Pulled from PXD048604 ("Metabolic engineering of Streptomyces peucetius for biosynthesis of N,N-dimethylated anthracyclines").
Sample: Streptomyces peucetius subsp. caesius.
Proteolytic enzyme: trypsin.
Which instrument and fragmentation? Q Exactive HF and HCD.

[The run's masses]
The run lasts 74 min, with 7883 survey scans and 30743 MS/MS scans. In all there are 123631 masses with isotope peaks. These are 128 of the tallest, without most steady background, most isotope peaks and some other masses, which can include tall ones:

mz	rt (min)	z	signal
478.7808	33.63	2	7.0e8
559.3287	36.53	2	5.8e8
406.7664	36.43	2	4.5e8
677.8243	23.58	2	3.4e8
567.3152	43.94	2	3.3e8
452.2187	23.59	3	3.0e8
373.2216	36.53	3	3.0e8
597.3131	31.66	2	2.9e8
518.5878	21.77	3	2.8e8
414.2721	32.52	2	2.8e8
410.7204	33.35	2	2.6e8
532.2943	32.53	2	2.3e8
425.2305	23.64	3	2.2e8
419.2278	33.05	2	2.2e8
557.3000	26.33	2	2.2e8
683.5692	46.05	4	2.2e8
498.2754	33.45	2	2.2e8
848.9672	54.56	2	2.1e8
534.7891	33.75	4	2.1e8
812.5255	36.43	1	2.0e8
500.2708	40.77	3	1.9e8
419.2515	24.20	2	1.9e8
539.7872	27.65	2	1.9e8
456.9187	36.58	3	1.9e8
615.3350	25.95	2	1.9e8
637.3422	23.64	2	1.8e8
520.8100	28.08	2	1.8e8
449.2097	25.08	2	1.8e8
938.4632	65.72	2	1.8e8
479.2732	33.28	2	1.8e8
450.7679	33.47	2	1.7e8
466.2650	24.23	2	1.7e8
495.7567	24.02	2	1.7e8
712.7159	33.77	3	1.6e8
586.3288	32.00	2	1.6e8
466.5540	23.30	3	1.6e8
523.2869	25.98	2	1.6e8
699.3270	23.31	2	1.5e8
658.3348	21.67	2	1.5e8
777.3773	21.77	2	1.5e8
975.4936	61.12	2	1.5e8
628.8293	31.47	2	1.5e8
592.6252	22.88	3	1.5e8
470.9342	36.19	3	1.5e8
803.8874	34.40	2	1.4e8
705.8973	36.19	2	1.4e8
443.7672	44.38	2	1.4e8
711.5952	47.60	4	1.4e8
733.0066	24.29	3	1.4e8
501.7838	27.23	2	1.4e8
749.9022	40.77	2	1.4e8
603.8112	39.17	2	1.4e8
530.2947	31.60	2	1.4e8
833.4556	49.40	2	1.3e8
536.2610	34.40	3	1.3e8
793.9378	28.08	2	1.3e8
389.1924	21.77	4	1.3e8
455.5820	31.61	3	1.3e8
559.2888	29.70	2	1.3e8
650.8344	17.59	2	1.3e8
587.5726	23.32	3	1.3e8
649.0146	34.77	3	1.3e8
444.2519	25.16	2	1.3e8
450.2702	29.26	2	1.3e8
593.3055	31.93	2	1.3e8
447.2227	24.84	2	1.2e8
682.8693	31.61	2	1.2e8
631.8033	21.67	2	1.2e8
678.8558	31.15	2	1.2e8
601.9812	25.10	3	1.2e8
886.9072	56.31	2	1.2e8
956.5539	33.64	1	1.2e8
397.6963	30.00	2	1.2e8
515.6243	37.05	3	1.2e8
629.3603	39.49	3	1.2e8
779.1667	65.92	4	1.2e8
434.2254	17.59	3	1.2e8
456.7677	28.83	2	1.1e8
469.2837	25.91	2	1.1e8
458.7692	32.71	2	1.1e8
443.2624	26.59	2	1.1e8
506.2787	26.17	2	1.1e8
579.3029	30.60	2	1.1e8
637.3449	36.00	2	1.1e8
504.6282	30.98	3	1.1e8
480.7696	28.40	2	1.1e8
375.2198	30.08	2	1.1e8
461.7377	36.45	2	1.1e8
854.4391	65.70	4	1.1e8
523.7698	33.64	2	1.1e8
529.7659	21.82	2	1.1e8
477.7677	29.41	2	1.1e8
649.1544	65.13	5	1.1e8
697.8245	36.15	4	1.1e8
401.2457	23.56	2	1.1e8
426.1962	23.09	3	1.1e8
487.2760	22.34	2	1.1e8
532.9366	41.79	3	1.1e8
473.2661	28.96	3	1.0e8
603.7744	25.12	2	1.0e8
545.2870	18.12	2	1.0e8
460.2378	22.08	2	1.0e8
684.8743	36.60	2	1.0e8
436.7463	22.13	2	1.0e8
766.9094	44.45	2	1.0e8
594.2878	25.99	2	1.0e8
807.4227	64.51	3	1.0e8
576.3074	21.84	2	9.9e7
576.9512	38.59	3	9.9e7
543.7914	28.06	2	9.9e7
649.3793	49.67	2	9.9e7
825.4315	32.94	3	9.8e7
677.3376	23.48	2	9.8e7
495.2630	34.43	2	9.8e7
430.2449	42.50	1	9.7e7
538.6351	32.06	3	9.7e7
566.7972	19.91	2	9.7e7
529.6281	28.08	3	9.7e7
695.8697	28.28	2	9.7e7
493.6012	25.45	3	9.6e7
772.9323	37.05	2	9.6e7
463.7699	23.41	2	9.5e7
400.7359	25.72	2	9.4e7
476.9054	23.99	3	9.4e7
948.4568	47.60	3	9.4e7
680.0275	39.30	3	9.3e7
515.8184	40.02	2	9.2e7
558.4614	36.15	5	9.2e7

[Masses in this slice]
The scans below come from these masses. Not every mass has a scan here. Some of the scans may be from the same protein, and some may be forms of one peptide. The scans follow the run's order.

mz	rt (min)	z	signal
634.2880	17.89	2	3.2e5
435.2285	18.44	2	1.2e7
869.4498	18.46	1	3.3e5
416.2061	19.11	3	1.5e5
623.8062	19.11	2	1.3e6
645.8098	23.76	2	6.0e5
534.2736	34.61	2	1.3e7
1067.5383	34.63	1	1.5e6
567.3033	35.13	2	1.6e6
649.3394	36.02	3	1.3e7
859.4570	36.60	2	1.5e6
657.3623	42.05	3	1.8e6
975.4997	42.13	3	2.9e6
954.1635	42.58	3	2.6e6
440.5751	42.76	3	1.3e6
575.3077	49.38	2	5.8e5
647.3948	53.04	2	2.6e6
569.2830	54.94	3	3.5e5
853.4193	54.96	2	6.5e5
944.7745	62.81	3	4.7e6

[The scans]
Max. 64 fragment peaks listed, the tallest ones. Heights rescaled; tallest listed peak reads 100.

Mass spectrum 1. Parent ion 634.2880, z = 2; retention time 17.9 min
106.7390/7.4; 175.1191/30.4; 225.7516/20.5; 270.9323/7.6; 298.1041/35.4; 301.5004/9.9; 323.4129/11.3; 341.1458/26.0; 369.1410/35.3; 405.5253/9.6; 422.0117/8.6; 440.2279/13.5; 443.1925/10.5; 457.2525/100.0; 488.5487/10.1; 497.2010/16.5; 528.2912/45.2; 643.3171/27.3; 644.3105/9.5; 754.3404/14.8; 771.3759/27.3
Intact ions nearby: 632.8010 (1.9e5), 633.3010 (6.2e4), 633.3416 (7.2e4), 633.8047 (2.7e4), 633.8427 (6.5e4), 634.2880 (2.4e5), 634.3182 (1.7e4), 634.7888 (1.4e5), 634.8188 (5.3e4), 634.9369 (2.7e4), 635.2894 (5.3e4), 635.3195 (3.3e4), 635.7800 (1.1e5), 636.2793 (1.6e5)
Interpreted peaks:
175.12	y_1
298.10	b_3
341.15	a_4
369.14	b_4
440.23	y_4-17
443.19	DAQQ internal
457.25	y_4
497.20	b_5
528.29	y_5
643.32	y_6
771.38	y_7
Candidate peptides:
1) [-17.0265]-QADAQQDAPANR (very strong)
Protein: 5-hydroxyisourate hydrolase (uraH, A0ABY6IE73)

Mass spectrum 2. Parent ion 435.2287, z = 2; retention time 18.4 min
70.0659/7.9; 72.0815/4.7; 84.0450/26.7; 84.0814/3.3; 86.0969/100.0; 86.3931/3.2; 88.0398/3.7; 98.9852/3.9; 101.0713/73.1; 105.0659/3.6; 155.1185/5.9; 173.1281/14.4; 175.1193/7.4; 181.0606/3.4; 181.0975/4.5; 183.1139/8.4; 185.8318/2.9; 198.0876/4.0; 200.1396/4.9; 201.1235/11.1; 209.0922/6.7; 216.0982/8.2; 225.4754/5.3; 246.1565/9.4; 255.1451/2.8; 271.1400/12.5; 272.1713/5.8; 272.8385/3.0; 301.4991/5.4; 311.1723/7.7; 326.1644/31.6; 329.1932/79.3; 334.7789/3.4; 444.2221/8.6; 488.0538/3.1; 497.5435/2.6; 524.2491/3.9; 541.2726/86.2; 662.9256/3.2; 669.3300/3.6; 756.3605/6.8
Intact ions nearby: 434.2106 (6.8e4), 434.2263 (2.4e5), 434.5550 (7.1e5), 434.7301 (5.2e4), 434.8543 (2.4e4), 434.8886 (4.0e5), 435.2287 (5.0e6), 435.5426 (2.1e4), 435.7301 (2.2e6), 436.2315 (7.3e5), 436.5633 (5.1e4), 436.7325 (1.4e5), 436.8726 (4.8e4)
Interpreted peaks:
70.07	immonium P
84.05	immonium Q-17
86.10	immonium L/I
88.04	immonium D
101.07	immonium Q
173.13	a_2
175.12	y_1
183.11	b_2-18
198.09	SQ-18 internal
201.12	b_2
216.10	SQ internal
255.15	y_2-17
271.14	y_5^2
272.17	y_2
311.17	b_3-18
326.16	y_6-18^2
329.19	y_3
444.22	y_4
524.25	y_5-17
541.27	y_5
669.33	y_6
756.36	y_7
Candidate peptides:
1) LSQPDGPR (very strong)

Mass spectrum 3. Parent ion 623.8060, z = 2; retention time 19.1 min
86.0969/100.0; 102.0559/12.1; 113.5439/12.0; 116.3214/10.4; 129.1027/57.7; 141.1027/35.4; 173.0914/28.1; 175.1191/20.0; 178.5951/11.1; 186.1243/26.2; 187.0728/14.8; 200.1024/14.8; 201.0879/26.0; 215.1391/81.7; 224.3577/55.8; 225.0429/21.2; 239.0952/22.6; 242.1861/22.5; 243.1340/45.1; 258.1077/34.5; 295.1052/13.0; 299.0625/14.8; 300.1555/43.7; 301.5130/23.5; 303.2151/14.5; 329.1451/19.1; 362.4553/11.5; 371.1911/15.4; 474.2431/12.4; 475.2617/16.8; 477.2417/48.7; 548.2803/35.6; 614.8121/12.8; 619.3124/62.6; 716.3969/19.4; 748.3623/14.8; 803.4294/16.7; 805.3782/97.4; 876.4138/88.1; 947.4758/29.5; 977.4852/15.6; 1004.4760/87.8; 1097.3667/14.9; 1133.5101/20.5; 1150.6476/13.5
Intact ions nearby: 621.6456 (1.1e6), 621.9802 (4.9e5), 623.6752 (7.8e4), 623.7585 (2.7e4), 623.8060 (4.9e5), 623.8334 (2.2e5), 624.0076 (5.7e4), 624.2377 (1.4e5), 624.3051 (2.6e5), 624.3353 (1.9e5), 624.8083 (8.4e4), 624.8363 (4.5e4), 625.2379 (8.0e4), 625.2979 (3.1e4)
Interpreted peaks:
86.10	immonium L/I
102.06	immonium E
173.09	EA-28 internal
175.12	y_1
187.07	EG internal
200.10	GAA internal
201.09	EA internal
215.14	a_2
243.13	b_2
258.11	EGA internal
300.16	b_3
329.15	EGAA internal
371.19	b_4
477.24	y_5
548.28	y_6
619.31	y_7
748.36	y_8
805.38	y_9
876.41	y_10
1004.48	y_12
1133.51	y_13
Candidate peptides:
1) IEGAAGEAAGASSR (very strong)

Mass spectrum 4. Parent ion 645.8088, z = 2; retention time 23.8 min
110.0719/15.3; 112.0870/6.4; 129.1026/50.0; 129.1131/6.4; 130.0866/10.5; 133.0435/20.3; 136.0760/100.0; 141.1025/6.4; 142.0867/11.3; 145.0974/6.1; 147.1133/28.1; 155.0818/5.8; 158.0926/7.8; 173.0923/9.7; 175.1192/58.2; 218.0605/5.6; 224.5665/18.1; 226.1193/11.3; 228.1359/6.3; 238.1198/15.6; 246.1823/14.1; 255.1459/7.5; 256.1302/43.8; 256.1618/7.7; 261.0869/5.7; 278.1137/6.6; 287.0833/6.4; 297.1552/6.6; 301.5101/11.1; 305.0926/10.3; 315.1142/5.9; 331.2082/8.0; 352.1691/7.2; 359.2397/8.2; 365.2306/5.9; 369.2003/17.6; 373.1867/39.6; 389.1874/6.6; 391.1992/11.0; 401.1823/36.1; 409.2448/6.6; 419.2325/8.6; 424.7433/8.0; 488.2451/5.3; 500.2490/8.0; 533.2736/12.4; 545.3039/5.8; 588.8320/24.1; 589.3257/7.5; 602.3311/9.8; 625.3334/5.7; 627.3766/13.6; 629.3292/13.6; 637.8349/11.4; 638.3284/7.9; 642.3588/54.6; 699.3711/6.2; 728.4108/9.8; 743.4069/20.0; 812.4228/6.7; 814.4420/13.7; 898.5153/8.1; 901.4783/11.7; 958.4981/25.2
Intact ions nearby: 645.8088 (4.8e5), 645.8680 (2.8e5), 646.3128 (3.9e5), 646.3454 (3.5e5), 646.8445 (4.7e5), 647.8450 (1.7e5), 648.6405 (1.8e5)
Interpreted peaks:
112.09	immonium R-17
129.11	immonium R
133.04	immonium C(cam)
145.10	a_2
155.08	b_2-18
158.09	y_1-17
173.09	b_2
175.12	y_1
238.12	TPG-18 internal
256.13	TPG internal
287.08	C[+57.0215]GS-18 internal
305.09	C[+57.0215]GS internal
315.11	b_3-18
359.24	y_3
545.30	y_5
625.33	y_6-17
642.36	y_6
743.41	y_7
814.44	y_8
901.48	y_9
958.50	y_10
Candidate peptides:
1) ATC[+57.0215]GSATPGELAR (very strong)

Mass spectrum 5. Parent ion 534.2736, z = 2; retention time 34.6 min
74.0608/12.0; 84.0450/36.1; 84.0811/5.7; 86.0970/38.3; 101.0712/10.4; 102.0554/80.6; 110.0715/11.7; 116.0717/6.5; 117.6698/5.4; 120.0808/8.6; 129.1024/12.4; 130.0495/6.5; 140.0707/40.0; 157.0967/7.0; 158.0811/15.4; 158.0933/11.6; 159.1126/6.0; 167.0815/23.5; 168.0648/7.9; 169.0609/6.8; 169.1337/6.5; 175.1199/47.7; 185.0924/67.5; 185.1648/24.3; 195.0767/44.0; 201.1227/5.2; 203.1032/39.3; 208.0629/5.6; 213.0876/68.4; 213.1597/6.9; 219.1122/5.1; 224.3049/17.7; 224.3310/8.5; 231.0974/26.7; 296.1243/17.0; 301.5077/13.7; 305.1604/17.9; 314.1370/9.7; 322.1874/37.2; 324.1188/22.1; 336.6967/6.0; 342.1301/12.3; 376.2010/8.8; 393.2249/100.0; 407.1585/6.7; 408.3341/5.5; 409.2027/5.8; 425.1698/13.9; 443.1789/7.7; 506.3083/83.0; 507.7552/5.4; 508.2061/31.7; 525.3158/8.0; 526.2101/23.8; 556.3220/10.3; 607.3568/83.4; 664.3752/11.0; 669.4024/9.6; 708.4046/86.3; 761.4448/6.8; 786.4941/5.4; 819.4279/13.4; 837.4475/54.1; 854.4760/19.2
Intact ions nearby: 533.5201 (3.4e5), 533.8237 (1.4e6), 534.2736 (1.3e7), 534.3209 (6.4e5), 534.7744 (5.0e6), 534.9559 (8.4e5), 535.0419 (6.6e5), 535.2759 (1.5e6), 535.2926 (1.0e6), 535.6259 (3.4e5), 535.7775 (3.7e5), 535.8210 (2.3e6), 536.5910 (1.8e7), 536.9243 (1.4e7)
Interpreted peaks:
74.06	immonium T
84.05	immonium E-18
86.10	immonium L/I
102.06	a_1
120.08	immonium F
158.09	y_1-17
175.12	y_1
203.10	a_2
213.09	b_2-18
219.11	AF internal
231.10	b_2
305.16	y_2-17
322.19	y_2
342.13	b_3-18
376.20	y_3-17
393.22	y_3
443.18	b_4-18
506.31	y_4
607.36	y_5
708.40	y_6
837.45	y_7
Candidate peptides:
1) ETETTLAFR (very strong)

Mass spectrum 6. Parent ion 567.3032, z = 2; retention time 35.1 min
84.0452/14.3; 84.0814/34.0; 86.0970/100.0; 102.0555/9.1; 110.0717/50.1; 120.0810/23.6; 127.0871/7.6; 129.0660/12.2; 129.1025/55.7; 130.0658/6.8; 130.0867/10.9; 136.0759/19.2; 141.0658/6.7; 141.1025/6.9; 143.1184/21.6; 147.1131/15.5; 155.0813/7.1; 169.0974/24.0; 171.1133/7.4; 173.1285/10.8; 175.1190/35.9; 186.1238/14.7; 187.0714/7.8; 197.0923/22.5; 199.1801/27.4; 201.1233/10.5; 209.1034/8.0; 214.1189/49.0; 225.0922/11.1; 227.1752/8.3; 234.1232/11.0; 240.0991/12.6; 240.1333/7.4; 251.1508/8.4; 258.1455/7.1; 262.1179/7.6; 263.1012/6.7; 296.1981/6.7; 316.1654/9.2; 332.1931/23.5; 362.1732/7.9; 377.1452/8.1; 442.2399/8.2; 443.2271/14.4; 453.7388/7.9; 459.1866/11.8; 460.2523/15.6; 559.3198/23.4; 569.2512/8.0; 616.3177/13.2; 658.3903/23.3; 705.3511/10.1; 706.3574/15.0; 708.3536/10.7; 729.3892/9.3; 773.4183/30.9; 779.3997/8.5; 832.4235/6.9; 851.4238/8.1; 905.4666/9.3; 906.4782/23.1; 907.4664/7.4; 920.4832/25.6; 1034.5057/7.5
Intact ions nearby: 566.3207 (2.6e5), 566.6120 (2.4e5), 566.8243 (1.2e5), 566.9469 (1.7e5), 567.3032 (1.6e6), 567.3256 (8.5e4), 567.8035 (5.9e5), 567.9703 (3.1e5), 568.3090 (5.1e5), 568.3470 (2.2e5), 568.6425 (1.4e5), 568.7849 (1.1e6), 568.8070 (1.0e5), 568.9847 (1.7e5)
Interpreted peaks:
84.05	immonium Q-17
84.08	immonium K-17
120.08	immonium F
129.10	y_1-18
130.09	y_1-17
147.11	y_1
186.12	a_2
197.09	b_2-17
214.12	b_2
258.15	y_2-17
332.19	y_3
362.17	FDV internal
377.15	NFD internal
442.24	y_4-18
443.23	y_4-17
459.19	b_4-17
460.25	y_4
559.32	y_5
658.39	y_6
773.42	y_7
920.48	y_8
Candidate peptides:
1) VNFDVVQGQK (very strong)
Protein: Cold-shock protein (OGH68_01050, A0ABY6I040)

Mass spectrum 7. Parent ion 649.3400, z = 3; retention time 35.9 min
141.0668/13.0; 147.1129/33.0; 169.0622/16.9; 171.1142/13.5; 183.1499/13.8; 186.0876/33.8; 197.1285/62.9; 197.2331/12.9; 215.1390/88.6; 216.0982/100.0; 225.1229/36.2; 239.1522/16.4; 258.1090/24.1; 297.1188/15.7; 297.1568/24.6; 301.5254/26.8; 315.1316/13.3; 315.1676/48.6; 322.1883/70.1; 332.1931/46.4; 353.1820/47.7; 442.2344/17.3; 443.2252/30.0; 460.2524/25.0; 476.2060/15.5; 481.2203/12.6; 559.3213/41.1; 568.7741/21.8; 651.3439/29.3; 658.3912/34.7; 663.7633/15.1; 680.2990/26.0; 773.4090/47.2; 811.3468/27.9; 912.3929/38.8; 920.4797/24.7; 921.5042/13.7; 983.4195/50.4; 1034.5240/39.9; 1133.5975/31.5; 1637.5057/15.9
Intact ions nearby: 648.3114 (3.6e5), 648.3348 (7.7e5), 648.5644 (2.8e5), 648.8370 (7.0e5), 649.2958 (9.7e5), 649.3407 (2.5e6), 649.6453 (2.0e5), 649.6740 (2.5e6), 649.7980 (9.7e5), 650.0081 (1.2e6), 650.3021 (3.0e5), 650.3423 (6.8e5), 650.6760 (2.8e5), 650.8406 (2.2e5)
Against scan 6, the neutral mass is about 812.41 Da heavier. Recurring here: scan 6's y_1, y_3, y_4, y_5, y_6, y_7 and y_8.
Interpreted peaks:
147.11	y_1
186.09	GQ internal
215.14	a_2
225.12	b_2-18
258.11	QE internal
297.12	QEG-18 internal
315.13	QEG internal
315.17	y_3-17
332.19	y_3
353.18	b_3-18
443.23	y_4-17
460.25	y_4
559.32	y_5
658.39	y_6
773.41	y_7
920.48	y_8
1034.52	y_9
1133.60	y_10
Candidate peptides:
1) ELQEGQKVNFDVVQGQK (very strong)
Protein: Cold-shock protein (OGH68_01050, A0ABY6I040)
Likely co-fragmented peptide: TNVATMGADDFR, charge 2, m/z 649.30; its peaks: b_2 216.10, y_2 322.19, y_6 680.30, y_7 811.35, y_8 912.39, y_9 983.42

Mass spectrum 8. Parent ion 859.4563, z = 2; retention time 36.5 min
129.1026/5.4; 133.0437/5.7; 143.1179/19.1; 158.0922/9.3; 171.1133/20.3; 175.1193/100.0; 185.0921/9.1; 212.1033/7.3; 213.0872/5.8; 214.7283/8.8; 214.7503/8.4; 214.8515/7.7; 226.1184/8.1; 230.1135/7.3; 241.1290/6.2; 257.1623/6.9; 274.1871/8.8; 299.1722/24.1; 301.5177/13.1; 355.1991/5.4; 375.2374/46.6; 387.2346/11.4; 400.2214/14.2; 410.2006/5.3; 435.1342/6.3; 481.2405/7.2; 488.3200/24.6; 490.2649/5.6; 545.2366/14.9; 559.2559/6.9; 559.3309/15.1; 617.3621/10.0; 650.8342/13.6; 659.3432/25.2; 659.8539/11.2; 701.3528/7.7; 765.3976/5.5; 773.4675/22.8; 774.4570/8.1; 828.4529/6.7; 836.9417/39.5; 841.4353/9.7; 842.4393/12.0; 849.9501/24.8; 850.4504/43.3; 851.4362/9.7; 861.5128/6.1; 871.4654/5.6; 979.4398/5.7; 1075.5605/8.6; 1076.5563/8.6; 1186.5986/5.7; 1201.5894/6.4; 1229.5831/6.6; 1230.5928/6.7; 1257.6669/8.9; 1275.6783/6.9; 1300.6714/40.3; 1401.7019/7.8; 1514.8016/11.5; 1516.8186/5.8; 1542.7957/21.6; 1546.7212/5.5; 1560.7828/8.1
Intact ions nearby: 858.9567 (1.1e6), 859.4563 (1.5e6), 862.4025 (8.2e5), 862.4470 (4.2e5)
Interpreted peaks:
143.12	a_2
158.09	y_1-17
171.11	b_2
175.12	y_1
212.10	QT-18 internal
226.12	PQ internal
230.11	QT internal
257.16	y_2-17
274.19	y_2
299.17	b_3
400.22	b_4
488.32	y_4
545.24	PQGFD internal
617.36	y_5
650.83	y_11-17^2
765.40	y_13-17^2
773.47	y_6
849.95	parent-18^2
850.45	parent-17^2
871.47	y_7-17
1075.56	y_9-17
1076.56	y_9-17 13C
1229.58	b_11
1230.59	b_11 13C
1300.67	y_11-17
1514.80	a_14
1542.80	b_14
Candidate peptides:
1) AVQTPQGFDRETLVR picked at isotope +1 (very strong)
Protein: 2-C-methyl-D-erythritol 4-phosphate cytidylyltransferase (ispD, A0ABY6I7I3)

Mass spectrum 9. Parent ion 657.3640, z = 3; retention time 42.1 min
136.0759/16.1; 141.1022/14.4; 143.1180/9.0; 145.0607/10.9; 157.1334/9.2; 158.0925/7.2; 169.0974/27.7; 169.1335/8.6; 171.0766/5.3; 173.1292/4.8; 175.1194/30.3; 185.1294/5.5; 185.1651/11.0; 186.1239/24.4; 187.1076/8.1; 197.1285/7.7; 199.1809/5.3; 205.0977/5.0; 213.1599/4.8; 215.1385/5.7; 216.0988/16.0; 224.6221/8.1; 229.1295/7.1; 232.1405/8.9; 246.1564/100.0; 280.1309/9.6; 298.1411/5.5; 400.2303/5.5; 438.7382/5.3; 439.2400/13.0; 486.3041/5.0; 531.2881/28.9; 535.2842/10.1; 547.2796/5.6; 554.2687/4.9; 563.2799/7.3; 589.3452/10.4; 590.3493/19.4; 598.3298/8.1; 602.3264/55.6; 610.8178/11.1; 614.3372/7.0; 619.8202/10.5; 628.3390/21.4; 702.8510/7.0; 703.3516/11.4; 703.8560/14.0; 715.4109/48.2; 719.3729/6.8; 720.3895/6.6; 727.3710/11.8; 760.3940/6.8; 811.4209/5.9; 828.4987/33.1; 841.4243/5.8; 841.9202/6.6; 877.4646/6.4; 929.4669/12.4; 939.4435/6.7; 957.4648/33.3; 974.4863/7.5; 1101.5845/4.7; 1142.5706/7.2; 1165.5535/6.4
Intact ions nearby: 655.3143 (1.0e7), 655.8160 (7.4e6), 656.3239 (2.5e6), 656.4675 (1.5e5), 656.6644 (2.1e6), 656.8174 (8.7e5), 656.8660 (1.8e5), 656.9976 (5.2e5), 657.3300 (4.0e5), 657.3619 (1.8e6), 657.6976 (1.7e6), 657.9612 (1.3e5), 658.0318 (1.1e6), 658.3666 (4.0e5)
Interpreted peaks:
157.13	a_2
158.09	y_1-17
175.12	y_1
185.13	b_2
229.13	y_2-17
246.16	y_2
531.29	y_5
563.28	b_10-17^2
598.33	b_6
602.33	y_6
619.82	b_11-17^2
628.34	b_11^2
715.41	y_7
720.39	b_13^2
727.37	b_7
828.50	y_8
929.47	a_9
939.44	b_9-18
957.46	b_9
1142.57	b_10
Candidate peptides:
1) ALGRAEETEK[+57.0215]LIAGIDAR (strong)

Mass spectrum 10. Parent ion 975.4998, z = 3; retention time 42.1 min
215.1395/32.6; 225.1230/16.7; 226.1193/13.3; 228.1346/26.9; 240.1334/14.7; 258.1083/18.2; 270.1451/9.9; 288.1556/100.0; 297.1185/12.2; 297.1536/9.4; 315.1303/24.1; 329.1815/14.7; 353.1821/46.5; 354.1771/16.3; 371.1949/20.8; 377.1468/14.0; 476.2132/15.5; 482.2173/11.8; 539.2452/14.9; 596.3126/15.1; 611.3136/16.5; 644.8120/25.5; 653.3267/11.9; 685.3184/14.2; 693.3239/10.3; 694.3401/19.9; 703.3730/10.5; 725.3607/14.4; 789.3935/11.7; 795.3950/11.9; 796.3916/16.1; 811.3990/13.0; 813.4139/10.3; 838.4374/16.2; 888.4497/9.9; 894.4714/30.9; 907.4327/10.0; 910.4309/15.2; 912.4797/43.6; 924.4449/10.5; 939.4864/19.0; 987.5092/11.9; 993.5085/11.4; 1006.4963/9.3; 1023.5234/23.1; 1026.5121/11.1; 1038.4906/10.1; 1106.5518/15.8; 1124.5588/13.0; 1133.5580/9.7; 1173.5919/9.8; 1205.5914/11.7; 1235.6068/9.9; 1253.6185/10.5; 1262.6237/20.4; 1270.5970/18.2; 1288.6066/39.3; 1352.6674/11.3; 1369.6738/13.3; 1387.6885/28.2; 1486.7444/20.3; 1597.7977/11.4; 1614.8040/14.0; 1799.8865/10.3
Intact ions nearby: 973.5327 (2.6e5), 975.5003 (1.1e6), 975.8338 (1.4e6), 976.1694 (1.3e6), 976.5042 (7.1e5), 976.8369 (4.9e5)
Interpreted peaks:
215.14	a_2
225.12	b_2-18
226.12	PQ internal
228.13	VQ internal
258.11	QE internal
270.15	y_3-18
288.16	y_3
297.12	QEG-18 internal
297.15	PQA internal
315.13	QEG internal
329.18	NIT internal
353.18	b_3-18
354.18	GPQA internal
371.19	b_3
377.15	NFD internal
476.21	VNFD internal
482.22	b_4-18
539.25	b_5-18
644.81	b_11^2
653.33	PQAENI internal
685.32	b_6
694.34	b_12^2
795.40	b_7-18
796.39	b_7-17
813.41	b_7
894.47	b_8-18
912.48	b_8
1026.51	b_9
1173.59	b_10
1205.59	b_22^2
1253.62	b_23-18^2
1262.62	b_23^2
1270.60	b_11-18
1288.61	b_11
1369.67	b_25^2
1387.69	b_12
1486.74	b_13
1597.80	b_14-17
1614.80	b_14
1799.89	b_16
Candidate peptides:
1) ELQEGQKVNFDVVQGQKGPQAENITPA (very strong)
Protein: Cold-shock protein (OGH68_01050, A0ABY6I040)

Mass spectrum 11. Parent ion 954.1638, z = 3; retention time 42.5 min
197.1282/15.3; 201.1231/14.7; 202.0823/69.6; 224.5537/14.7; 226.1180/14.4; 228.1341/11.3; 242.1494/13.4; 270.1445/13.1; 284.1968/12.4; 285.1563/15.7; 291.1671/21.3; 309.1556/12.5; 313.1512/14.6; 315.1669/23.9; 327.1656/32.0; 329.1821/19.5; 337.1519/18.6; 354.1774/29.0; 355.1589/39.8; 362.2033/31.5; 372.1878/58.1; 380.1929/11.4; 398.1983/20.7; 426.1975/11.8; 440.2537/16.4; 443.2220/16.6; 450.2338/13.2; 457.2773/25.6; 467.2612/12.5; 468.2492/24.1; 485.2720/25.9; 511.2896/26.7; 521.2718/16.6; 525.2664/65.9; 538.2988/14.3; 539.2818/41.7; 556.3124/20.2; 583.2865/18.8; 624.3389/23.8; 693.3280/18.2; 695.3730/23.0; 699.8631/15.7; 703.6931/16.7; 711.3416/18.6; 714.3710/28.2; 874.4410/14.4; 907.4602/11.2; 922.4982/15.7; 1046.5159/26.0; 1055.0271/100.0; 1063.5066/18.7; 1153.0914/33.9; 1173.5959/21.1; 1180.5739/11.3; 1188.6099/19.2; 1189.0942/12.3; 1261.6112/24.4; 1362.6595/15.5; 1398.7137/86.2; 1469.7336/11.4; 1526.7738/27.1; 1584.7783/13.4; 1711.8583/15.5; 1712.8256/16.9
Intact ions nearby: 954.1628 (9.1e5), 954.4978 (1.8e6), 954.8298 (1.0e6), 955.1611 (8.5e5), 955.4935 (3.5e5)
Interpreted peaks:
197.13	PV internal
202.08	b_2
226.12	PQ internal
228.13	NL internal
242.15	GIA internal
284.20	LGI internal
285.16	NLG internal
291.17	y_3
315.17	b_3
327.17	PAGT internal
354.18	b_4-18
355.16	b_4-17
362.20	y_4
372.19	b_4
457.28	a_5
467.26	b_5-18
468.25	b_5-17
485.27	b_5
521.27	y_10-18^2
525.27	y_5
538.30	b_6-18
539.28	b_6-17
556.31	b_6
624.34	y_6
695.37	y_7
699.86	y_14^2
922.50	y_9
1046.52	y_23-17^2
1055.03	y_23^2
1153.09	y_25^2
1173.60	y_12
1188.61	y_26^2
1398.71	y_14
1526.77	y_16
1711.86	y_18
Candidate peptides:
1) SNLGIAPVPAGTAGQGAPQGGHNLAVYAGSK (very strong)

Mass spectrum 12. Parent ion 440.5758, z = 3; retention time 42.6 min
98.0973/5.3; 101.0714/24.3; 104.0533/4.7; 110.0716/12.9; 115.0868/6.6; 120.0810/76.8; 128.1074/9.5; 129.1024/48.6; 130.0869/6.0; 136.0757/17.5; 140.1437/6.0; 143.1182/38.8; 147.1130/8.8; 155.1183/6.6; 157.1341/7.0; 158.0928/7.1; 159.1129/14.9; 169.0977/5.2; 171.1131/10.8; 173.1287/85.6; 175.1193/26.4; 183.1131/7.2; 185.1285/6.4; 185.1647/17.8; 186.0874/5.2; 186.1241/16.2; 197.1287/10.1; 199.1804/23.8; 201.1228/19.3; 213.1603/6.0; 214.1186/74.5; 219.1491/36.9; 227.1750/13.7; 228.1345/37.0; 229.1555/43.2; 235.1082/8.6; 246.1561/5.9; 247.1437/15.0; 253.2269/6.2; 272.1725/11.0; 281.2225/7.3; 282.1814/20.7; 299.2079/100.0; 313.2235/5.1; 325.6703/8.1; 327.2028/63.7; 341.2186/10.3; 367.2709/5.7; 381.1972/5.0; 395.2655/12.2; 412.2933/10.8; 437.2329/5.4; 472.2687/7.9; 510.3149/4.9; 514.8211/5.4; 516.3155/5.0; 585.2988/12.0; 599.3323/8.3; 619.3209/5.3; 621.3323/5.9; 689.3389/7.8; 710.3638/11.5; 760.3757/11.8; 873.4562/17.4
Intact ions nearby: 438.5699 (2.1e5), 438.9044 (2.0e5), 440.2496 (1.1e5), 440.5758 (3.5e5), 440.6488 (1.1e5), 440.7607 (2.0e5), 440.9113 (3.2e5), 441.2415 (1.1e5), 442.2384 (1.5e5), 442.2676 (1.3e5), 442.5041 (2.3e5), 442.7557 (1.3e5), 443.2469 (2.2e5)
Interpreted peaks:
110.07	immonium H
120.08	immonium F
129.10	y_1-18
130.09	y_1-17
147.11	y_1
173.13	a_2
183.11	b_2-18
201.12	b_2
437.23	y_8^2
689.34	y_6
760.38	y_7
873.46	y_8
Candidate peptides:
1) TVFVIANHFGSK (strong)
Protein: Endonuclease/exonuclease/phosphatase family protein (OGH68_08240, A0ABY6I3B8)

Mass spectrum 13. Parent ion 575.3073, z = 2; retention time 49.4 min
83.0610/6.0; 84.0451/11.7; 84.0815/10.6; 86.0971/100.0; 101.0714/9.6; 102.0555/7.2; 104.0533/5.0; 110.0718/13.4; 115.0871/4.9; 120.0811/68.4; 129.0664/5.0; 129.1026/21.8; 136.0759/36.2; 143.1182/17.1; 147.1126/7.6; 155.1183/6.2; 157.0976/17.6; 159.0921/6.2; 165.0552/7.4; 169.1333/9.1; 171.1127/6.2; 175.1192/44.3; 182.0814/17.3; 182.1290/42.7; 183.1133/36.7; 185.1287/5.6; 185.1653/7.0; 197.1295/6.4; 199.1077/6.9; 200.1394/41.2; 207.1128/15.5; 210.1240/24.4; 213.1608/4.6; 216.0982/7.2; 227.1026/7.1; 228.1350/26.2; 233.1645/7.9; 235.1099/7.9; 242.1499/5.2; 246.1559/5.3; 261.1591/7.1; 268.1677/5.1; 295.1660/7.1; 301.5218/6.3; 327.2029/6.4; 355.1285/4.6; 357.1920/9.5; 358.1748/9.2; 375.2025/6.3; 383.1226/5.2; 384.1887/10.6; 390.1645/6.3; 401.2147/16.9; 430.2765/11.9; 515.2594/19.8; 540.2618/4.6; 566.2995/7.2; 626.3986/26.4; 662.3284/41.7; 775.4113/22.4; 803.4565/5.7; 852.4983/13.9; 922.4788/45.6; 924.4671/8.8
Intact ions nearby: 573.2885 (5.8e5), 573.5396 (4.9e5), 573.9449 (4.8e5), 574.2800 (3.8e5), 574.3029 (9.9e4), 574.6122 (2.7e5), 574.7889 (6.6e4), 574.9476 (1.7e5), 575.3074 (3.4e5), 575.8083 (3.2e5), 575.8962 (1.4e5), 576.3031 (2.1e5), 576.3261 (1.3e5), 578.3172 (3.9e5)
Interpreted peaks:
84.05	immonium E-18
86.10	immonium L/I
101.07	a_1
102.06	immonium E
120.08	immonium F
175.12	y_1
199.11	PE-28 internal
200.14	a_2
210.12	b_2-18
227.10	PE internal
228.14	b_2
233.16	FL-28 internal
261.16	FL internal
357.19	b_3-18
358.17	b_3-17
375.20	b_3
384.19	y_3-17
401.21	y_3
515.26	y_4
566.30	parent-18^2
662.33	y_5
775.41	y_6
922.48	y_7
Candidate peptides:
1) QVFLFNPER (very strong)
Protein: Endonuclease/exonuclease/phosphatase family protein (OGH68_08240, A0ABY6I3B8)

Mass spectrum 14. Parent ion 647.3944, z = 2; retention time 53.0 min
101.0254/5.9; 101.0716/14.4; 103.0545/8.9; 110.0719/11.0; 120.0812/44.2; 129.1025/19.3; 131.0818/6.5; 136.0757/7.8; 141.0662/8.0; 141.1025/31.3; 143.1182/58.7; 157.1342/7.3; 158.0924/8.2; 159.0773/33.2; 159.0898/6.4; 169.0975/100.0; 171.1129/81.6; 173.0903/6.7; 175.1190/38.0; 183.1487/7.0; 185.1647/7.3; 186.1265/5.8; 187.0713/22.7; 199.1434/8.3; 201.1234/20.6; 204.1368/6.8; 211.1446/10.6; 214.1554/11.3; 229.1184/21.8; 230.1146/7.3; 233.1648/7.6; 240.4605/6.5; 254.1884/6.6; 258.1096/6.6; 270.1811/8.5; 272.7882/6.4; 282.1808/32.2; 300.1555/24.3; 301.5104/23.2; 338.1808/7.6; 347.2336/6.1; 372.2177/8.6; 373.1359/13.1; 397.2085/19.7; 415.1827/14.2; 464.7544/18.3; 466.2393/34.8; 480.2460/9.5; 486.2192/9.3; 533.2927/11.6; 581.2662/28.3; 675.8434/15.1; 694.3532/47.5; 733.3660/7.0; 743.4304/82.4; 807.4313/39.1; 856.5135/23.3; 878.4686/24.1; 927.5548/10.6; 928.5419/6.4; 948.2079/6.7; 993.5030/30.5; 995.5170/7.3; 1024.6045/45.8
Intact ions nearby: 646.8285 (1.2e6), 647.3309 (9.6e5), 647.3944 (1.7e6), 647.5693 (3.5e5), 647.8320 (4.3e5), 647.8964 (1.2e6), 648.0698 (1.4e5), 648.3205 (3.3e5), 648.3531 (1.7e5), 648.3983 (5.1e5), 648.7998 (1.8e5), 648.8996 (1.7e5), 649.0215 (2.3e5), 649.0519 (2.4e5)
Interpreted peaks:
129.10	y_1-18
143.12	a_2
171.11	b_2
270.18	b_3
282.18	PAL internal
300.16	LAD internal
372.22	y_7^2
397.21	PLAD internal
533.29	y_5
743.43	y_7
856.51	y_8
927.55	y_9
1024.60	y_10
Candidate peptides:
1) AVVPALPLADTVK (very strong)
Protein: 2-C-methyl-D-erythritol 4-phosphate cytidylyltransferase (ispD, A0ABY6I7I3)

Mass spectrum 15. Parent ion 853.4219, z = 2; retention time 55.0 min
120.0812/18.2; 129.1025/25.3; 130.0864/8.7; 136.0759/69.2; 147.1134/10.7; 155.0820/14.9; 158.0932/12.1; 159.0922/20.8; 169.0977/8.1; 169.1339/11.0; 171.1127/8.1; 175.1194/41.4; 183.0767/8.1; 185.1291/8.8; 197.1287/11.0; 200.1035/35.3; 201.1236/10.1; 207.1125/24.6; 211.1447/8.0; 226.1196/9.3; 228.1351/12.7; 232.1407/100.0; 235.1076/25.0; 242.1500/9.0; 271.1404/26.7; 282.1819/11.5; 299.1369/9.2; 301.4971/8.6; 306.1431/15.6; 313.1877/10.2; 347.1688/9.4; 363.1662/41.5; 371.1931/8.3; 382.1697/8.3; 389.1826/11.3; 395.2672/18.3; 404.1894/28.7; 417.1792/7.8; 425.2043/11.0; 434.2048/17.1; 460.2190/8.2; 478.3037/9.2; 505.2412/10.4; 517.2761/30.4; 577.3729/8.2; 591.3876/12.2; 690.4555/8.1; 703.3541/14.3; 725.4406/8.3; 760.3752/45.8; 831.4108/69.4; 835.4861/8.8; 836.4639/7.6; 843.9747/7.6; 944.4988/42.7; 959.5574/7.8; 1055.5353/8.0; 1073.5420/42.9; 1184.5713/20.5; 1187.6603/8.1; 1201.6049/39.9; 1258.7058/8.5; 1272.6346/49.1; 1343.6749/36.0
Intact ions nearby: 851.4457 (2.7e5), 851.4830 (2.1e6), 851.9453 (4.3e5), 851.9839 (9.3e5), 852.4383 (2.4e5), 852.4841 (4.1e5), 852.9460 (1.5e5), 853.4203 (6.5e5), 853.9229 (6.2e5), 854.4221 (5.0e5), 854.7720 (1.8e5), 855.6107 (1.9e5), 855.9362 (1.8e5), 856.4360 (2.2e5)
Interpreted peaks:
136.08	immonium Y
158.09	y_1-17
159.09	immonium W
171.11	IG internal
175.12	y_1
185.13	IA internal
200.10	AQ internal
207.11	a_2
232.14	y_2
235.11	b_2
242.15	IAG internal
271.14	AQA internal
347.17	y_3
363.17	b_3
371.19	QEI internal
404.19	y_4
417.18	b_4-17
434.20	b_4
505.24	b_5
517.28	y_5
703.35	y_6
760.38	y_7
831.41	y_8
944.50	y_9
1055.54	y_10-18
1073.54	y_10
1184.57	y_11-17
1201.60	y_11
1272.63	y_12
1343.67	y_13
Candidate peptides:
1) YAQAAQEIAGWIGDGR (very strong)

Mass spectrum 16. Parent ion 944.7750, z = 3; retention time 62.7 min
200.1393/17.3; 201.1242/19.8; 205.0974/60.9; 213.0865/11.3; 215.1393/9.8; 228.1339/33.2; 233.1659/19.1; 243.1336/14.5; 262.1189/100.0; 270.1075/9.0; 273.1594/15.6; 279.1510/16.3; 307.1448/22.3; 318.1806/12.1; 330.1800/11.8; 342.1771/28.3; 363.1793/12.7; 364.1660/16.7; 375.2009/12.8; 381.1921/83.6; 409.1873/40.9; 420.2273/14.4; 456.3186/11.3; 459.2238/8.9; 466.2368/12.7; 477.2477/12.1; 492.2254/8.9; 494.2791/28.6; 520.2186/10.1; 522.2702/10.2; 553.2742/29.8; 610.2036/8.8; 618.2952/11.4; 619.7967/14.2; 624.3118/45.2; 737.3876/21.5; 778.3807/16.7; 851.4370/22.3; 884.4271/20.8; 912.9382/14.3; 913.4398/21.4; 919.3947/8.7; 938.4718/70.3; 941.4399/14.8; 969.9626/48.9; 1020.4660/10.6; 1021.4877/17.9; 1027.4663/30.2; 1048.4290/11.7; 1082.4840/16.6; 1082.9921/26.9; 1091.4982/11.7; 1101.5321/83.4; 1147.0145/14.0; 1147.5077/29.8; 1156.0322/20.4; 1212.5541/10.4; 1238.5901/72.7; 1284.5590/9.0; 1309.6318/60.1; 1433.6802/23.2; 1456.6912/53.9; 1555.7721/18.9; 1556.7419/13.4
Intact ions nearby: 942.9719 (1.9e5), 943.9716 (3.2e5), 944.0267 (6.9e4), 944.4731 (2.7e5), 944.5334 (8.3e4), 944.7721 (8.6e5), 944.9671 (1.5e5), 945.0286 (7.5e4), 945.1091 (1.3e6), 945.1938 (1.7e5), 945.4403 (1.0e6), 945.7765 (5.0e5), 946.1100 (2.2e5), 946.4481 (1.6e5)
Interpreted peaks:
200.14	NI-28 internal
205.10	b_2
213.09	PD internal
215.14	IE-28 internal
228.13	NI internal
243.13	IE internal
262.12	b_3
270.11	GPD internal
318.18	GFI internal
381.19	a_4
409.19	b_4
459.22	PDVF internal
466.24	y_4
494.28	a_5
522.27	b_5
553.27	y_5
619.80	y_11^2
624.31	y_6
737.39	y_7
778.38	y_14^2
851.44	y_8
884.43	y_16^2
912.94	y_17^2
913.44	y_17^2 13C
938.47	y_9
941.44	y_18^2
969.96	y_19^2
1027.47	y_20^2
1048.43	b_11-17
1082.48	y_21-18^2
1082.99	y_21-17^2
1091.50	y_21^2
1101.53	y_10
1147.01	y_22-18^2
1147.51	y_22-17^2
1156.03	y_22^2
1212.55	y_23^2
1238.59	y_11
1309.63	y_12
1456.69	y_13
1555.77	y_14
Candidate peptides:
1) GFGFIEQDGGGPDVFAHYSNIASSGFR (very strong)
Protein: Cold-shock protein (OGH68_01050, A0ABY6I040)

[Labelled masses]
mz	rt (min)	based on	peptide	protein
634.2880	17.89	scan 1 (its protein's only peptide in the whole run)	[-17.0265]-QADAQQDAPANR	uraH (rests on one peptide)
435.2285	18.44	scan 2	LSQPDGPR	-
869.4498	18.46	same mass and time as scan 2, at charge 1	LSQPDGPR	-
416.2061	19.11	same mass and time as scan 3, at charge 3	IEGAAGEAAGASSR	-
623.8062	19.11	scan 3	IEGAAGEAAGASSR	-
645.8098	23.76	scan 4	ATC[+57.0215]GSATPGELAR	-
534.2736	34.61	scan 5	ETETTLAFR	-
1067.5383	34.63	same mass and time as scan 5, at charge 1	ETETTLAFR	-
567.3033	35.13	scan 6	VNFDVVQGQK	Cold-shock protein (A0ABY6I040)
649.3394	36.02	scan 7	ELQEGQKVNFDVVQGQK	Cold-shock protein (A0ABY6I040)
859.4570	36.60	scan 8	AVQTPQGFDRETLVR picked at isotope +1	ispD
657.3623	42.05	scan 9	ALGRAEETEK[+57.0215]LIAGIDAR	-
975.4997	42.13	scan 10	ELQEGQKVNFDVVQGQKGPQAENITPA	Cold-shock protein (A0ABY6I040)
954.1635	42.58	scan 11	SNLGIAPVPAGTAGQGAPQGGHNLAVYAGSK	-
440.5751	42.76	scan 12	TVFVIANHFGSK	Endonuclease/exonuclease/phosphatase family protein (A0ABY6I3B8)
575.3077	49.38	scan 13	QVFLFNPER	Endonuclease/exonuclease/phosphatase family protein (A0ABY6I3B8)
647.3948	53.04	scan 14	AVVPALPLADTVK	ispD
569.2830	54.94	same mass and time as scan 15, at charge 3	YAQAAQEIAGWIGDGR	-
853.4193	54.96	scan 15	YAQAAQEIAGWIGDGR	-
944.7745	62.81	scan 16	GFGFIEQDGGGPDVFAHYSNIASSGFR	Cold-shock protein (A0ABY6I040)

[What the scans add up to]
- Scans 6, 7, 10 and 16: 4 peptides of Cold-shock protein (OGH68_01050, A0ABY6I040). These scans cover residues 14-67 of its 67 residues.
- Scans 8 and 14: 2 peptides of 2-C-methyl-D-erythritol 4-phosphate cytidylyltransferase (ispD, A0ABY6I7I3). These scans cover residues 138-150 and 174-188 of its 245 residues.
- Scans 12 and 13: 2 peptides of Endonuclease/exonuclease/phosphatase family protein (OGH68_08240, A0ABY6I3B8). These scans cover residues 415-423 and 480-491 of its 622 residues.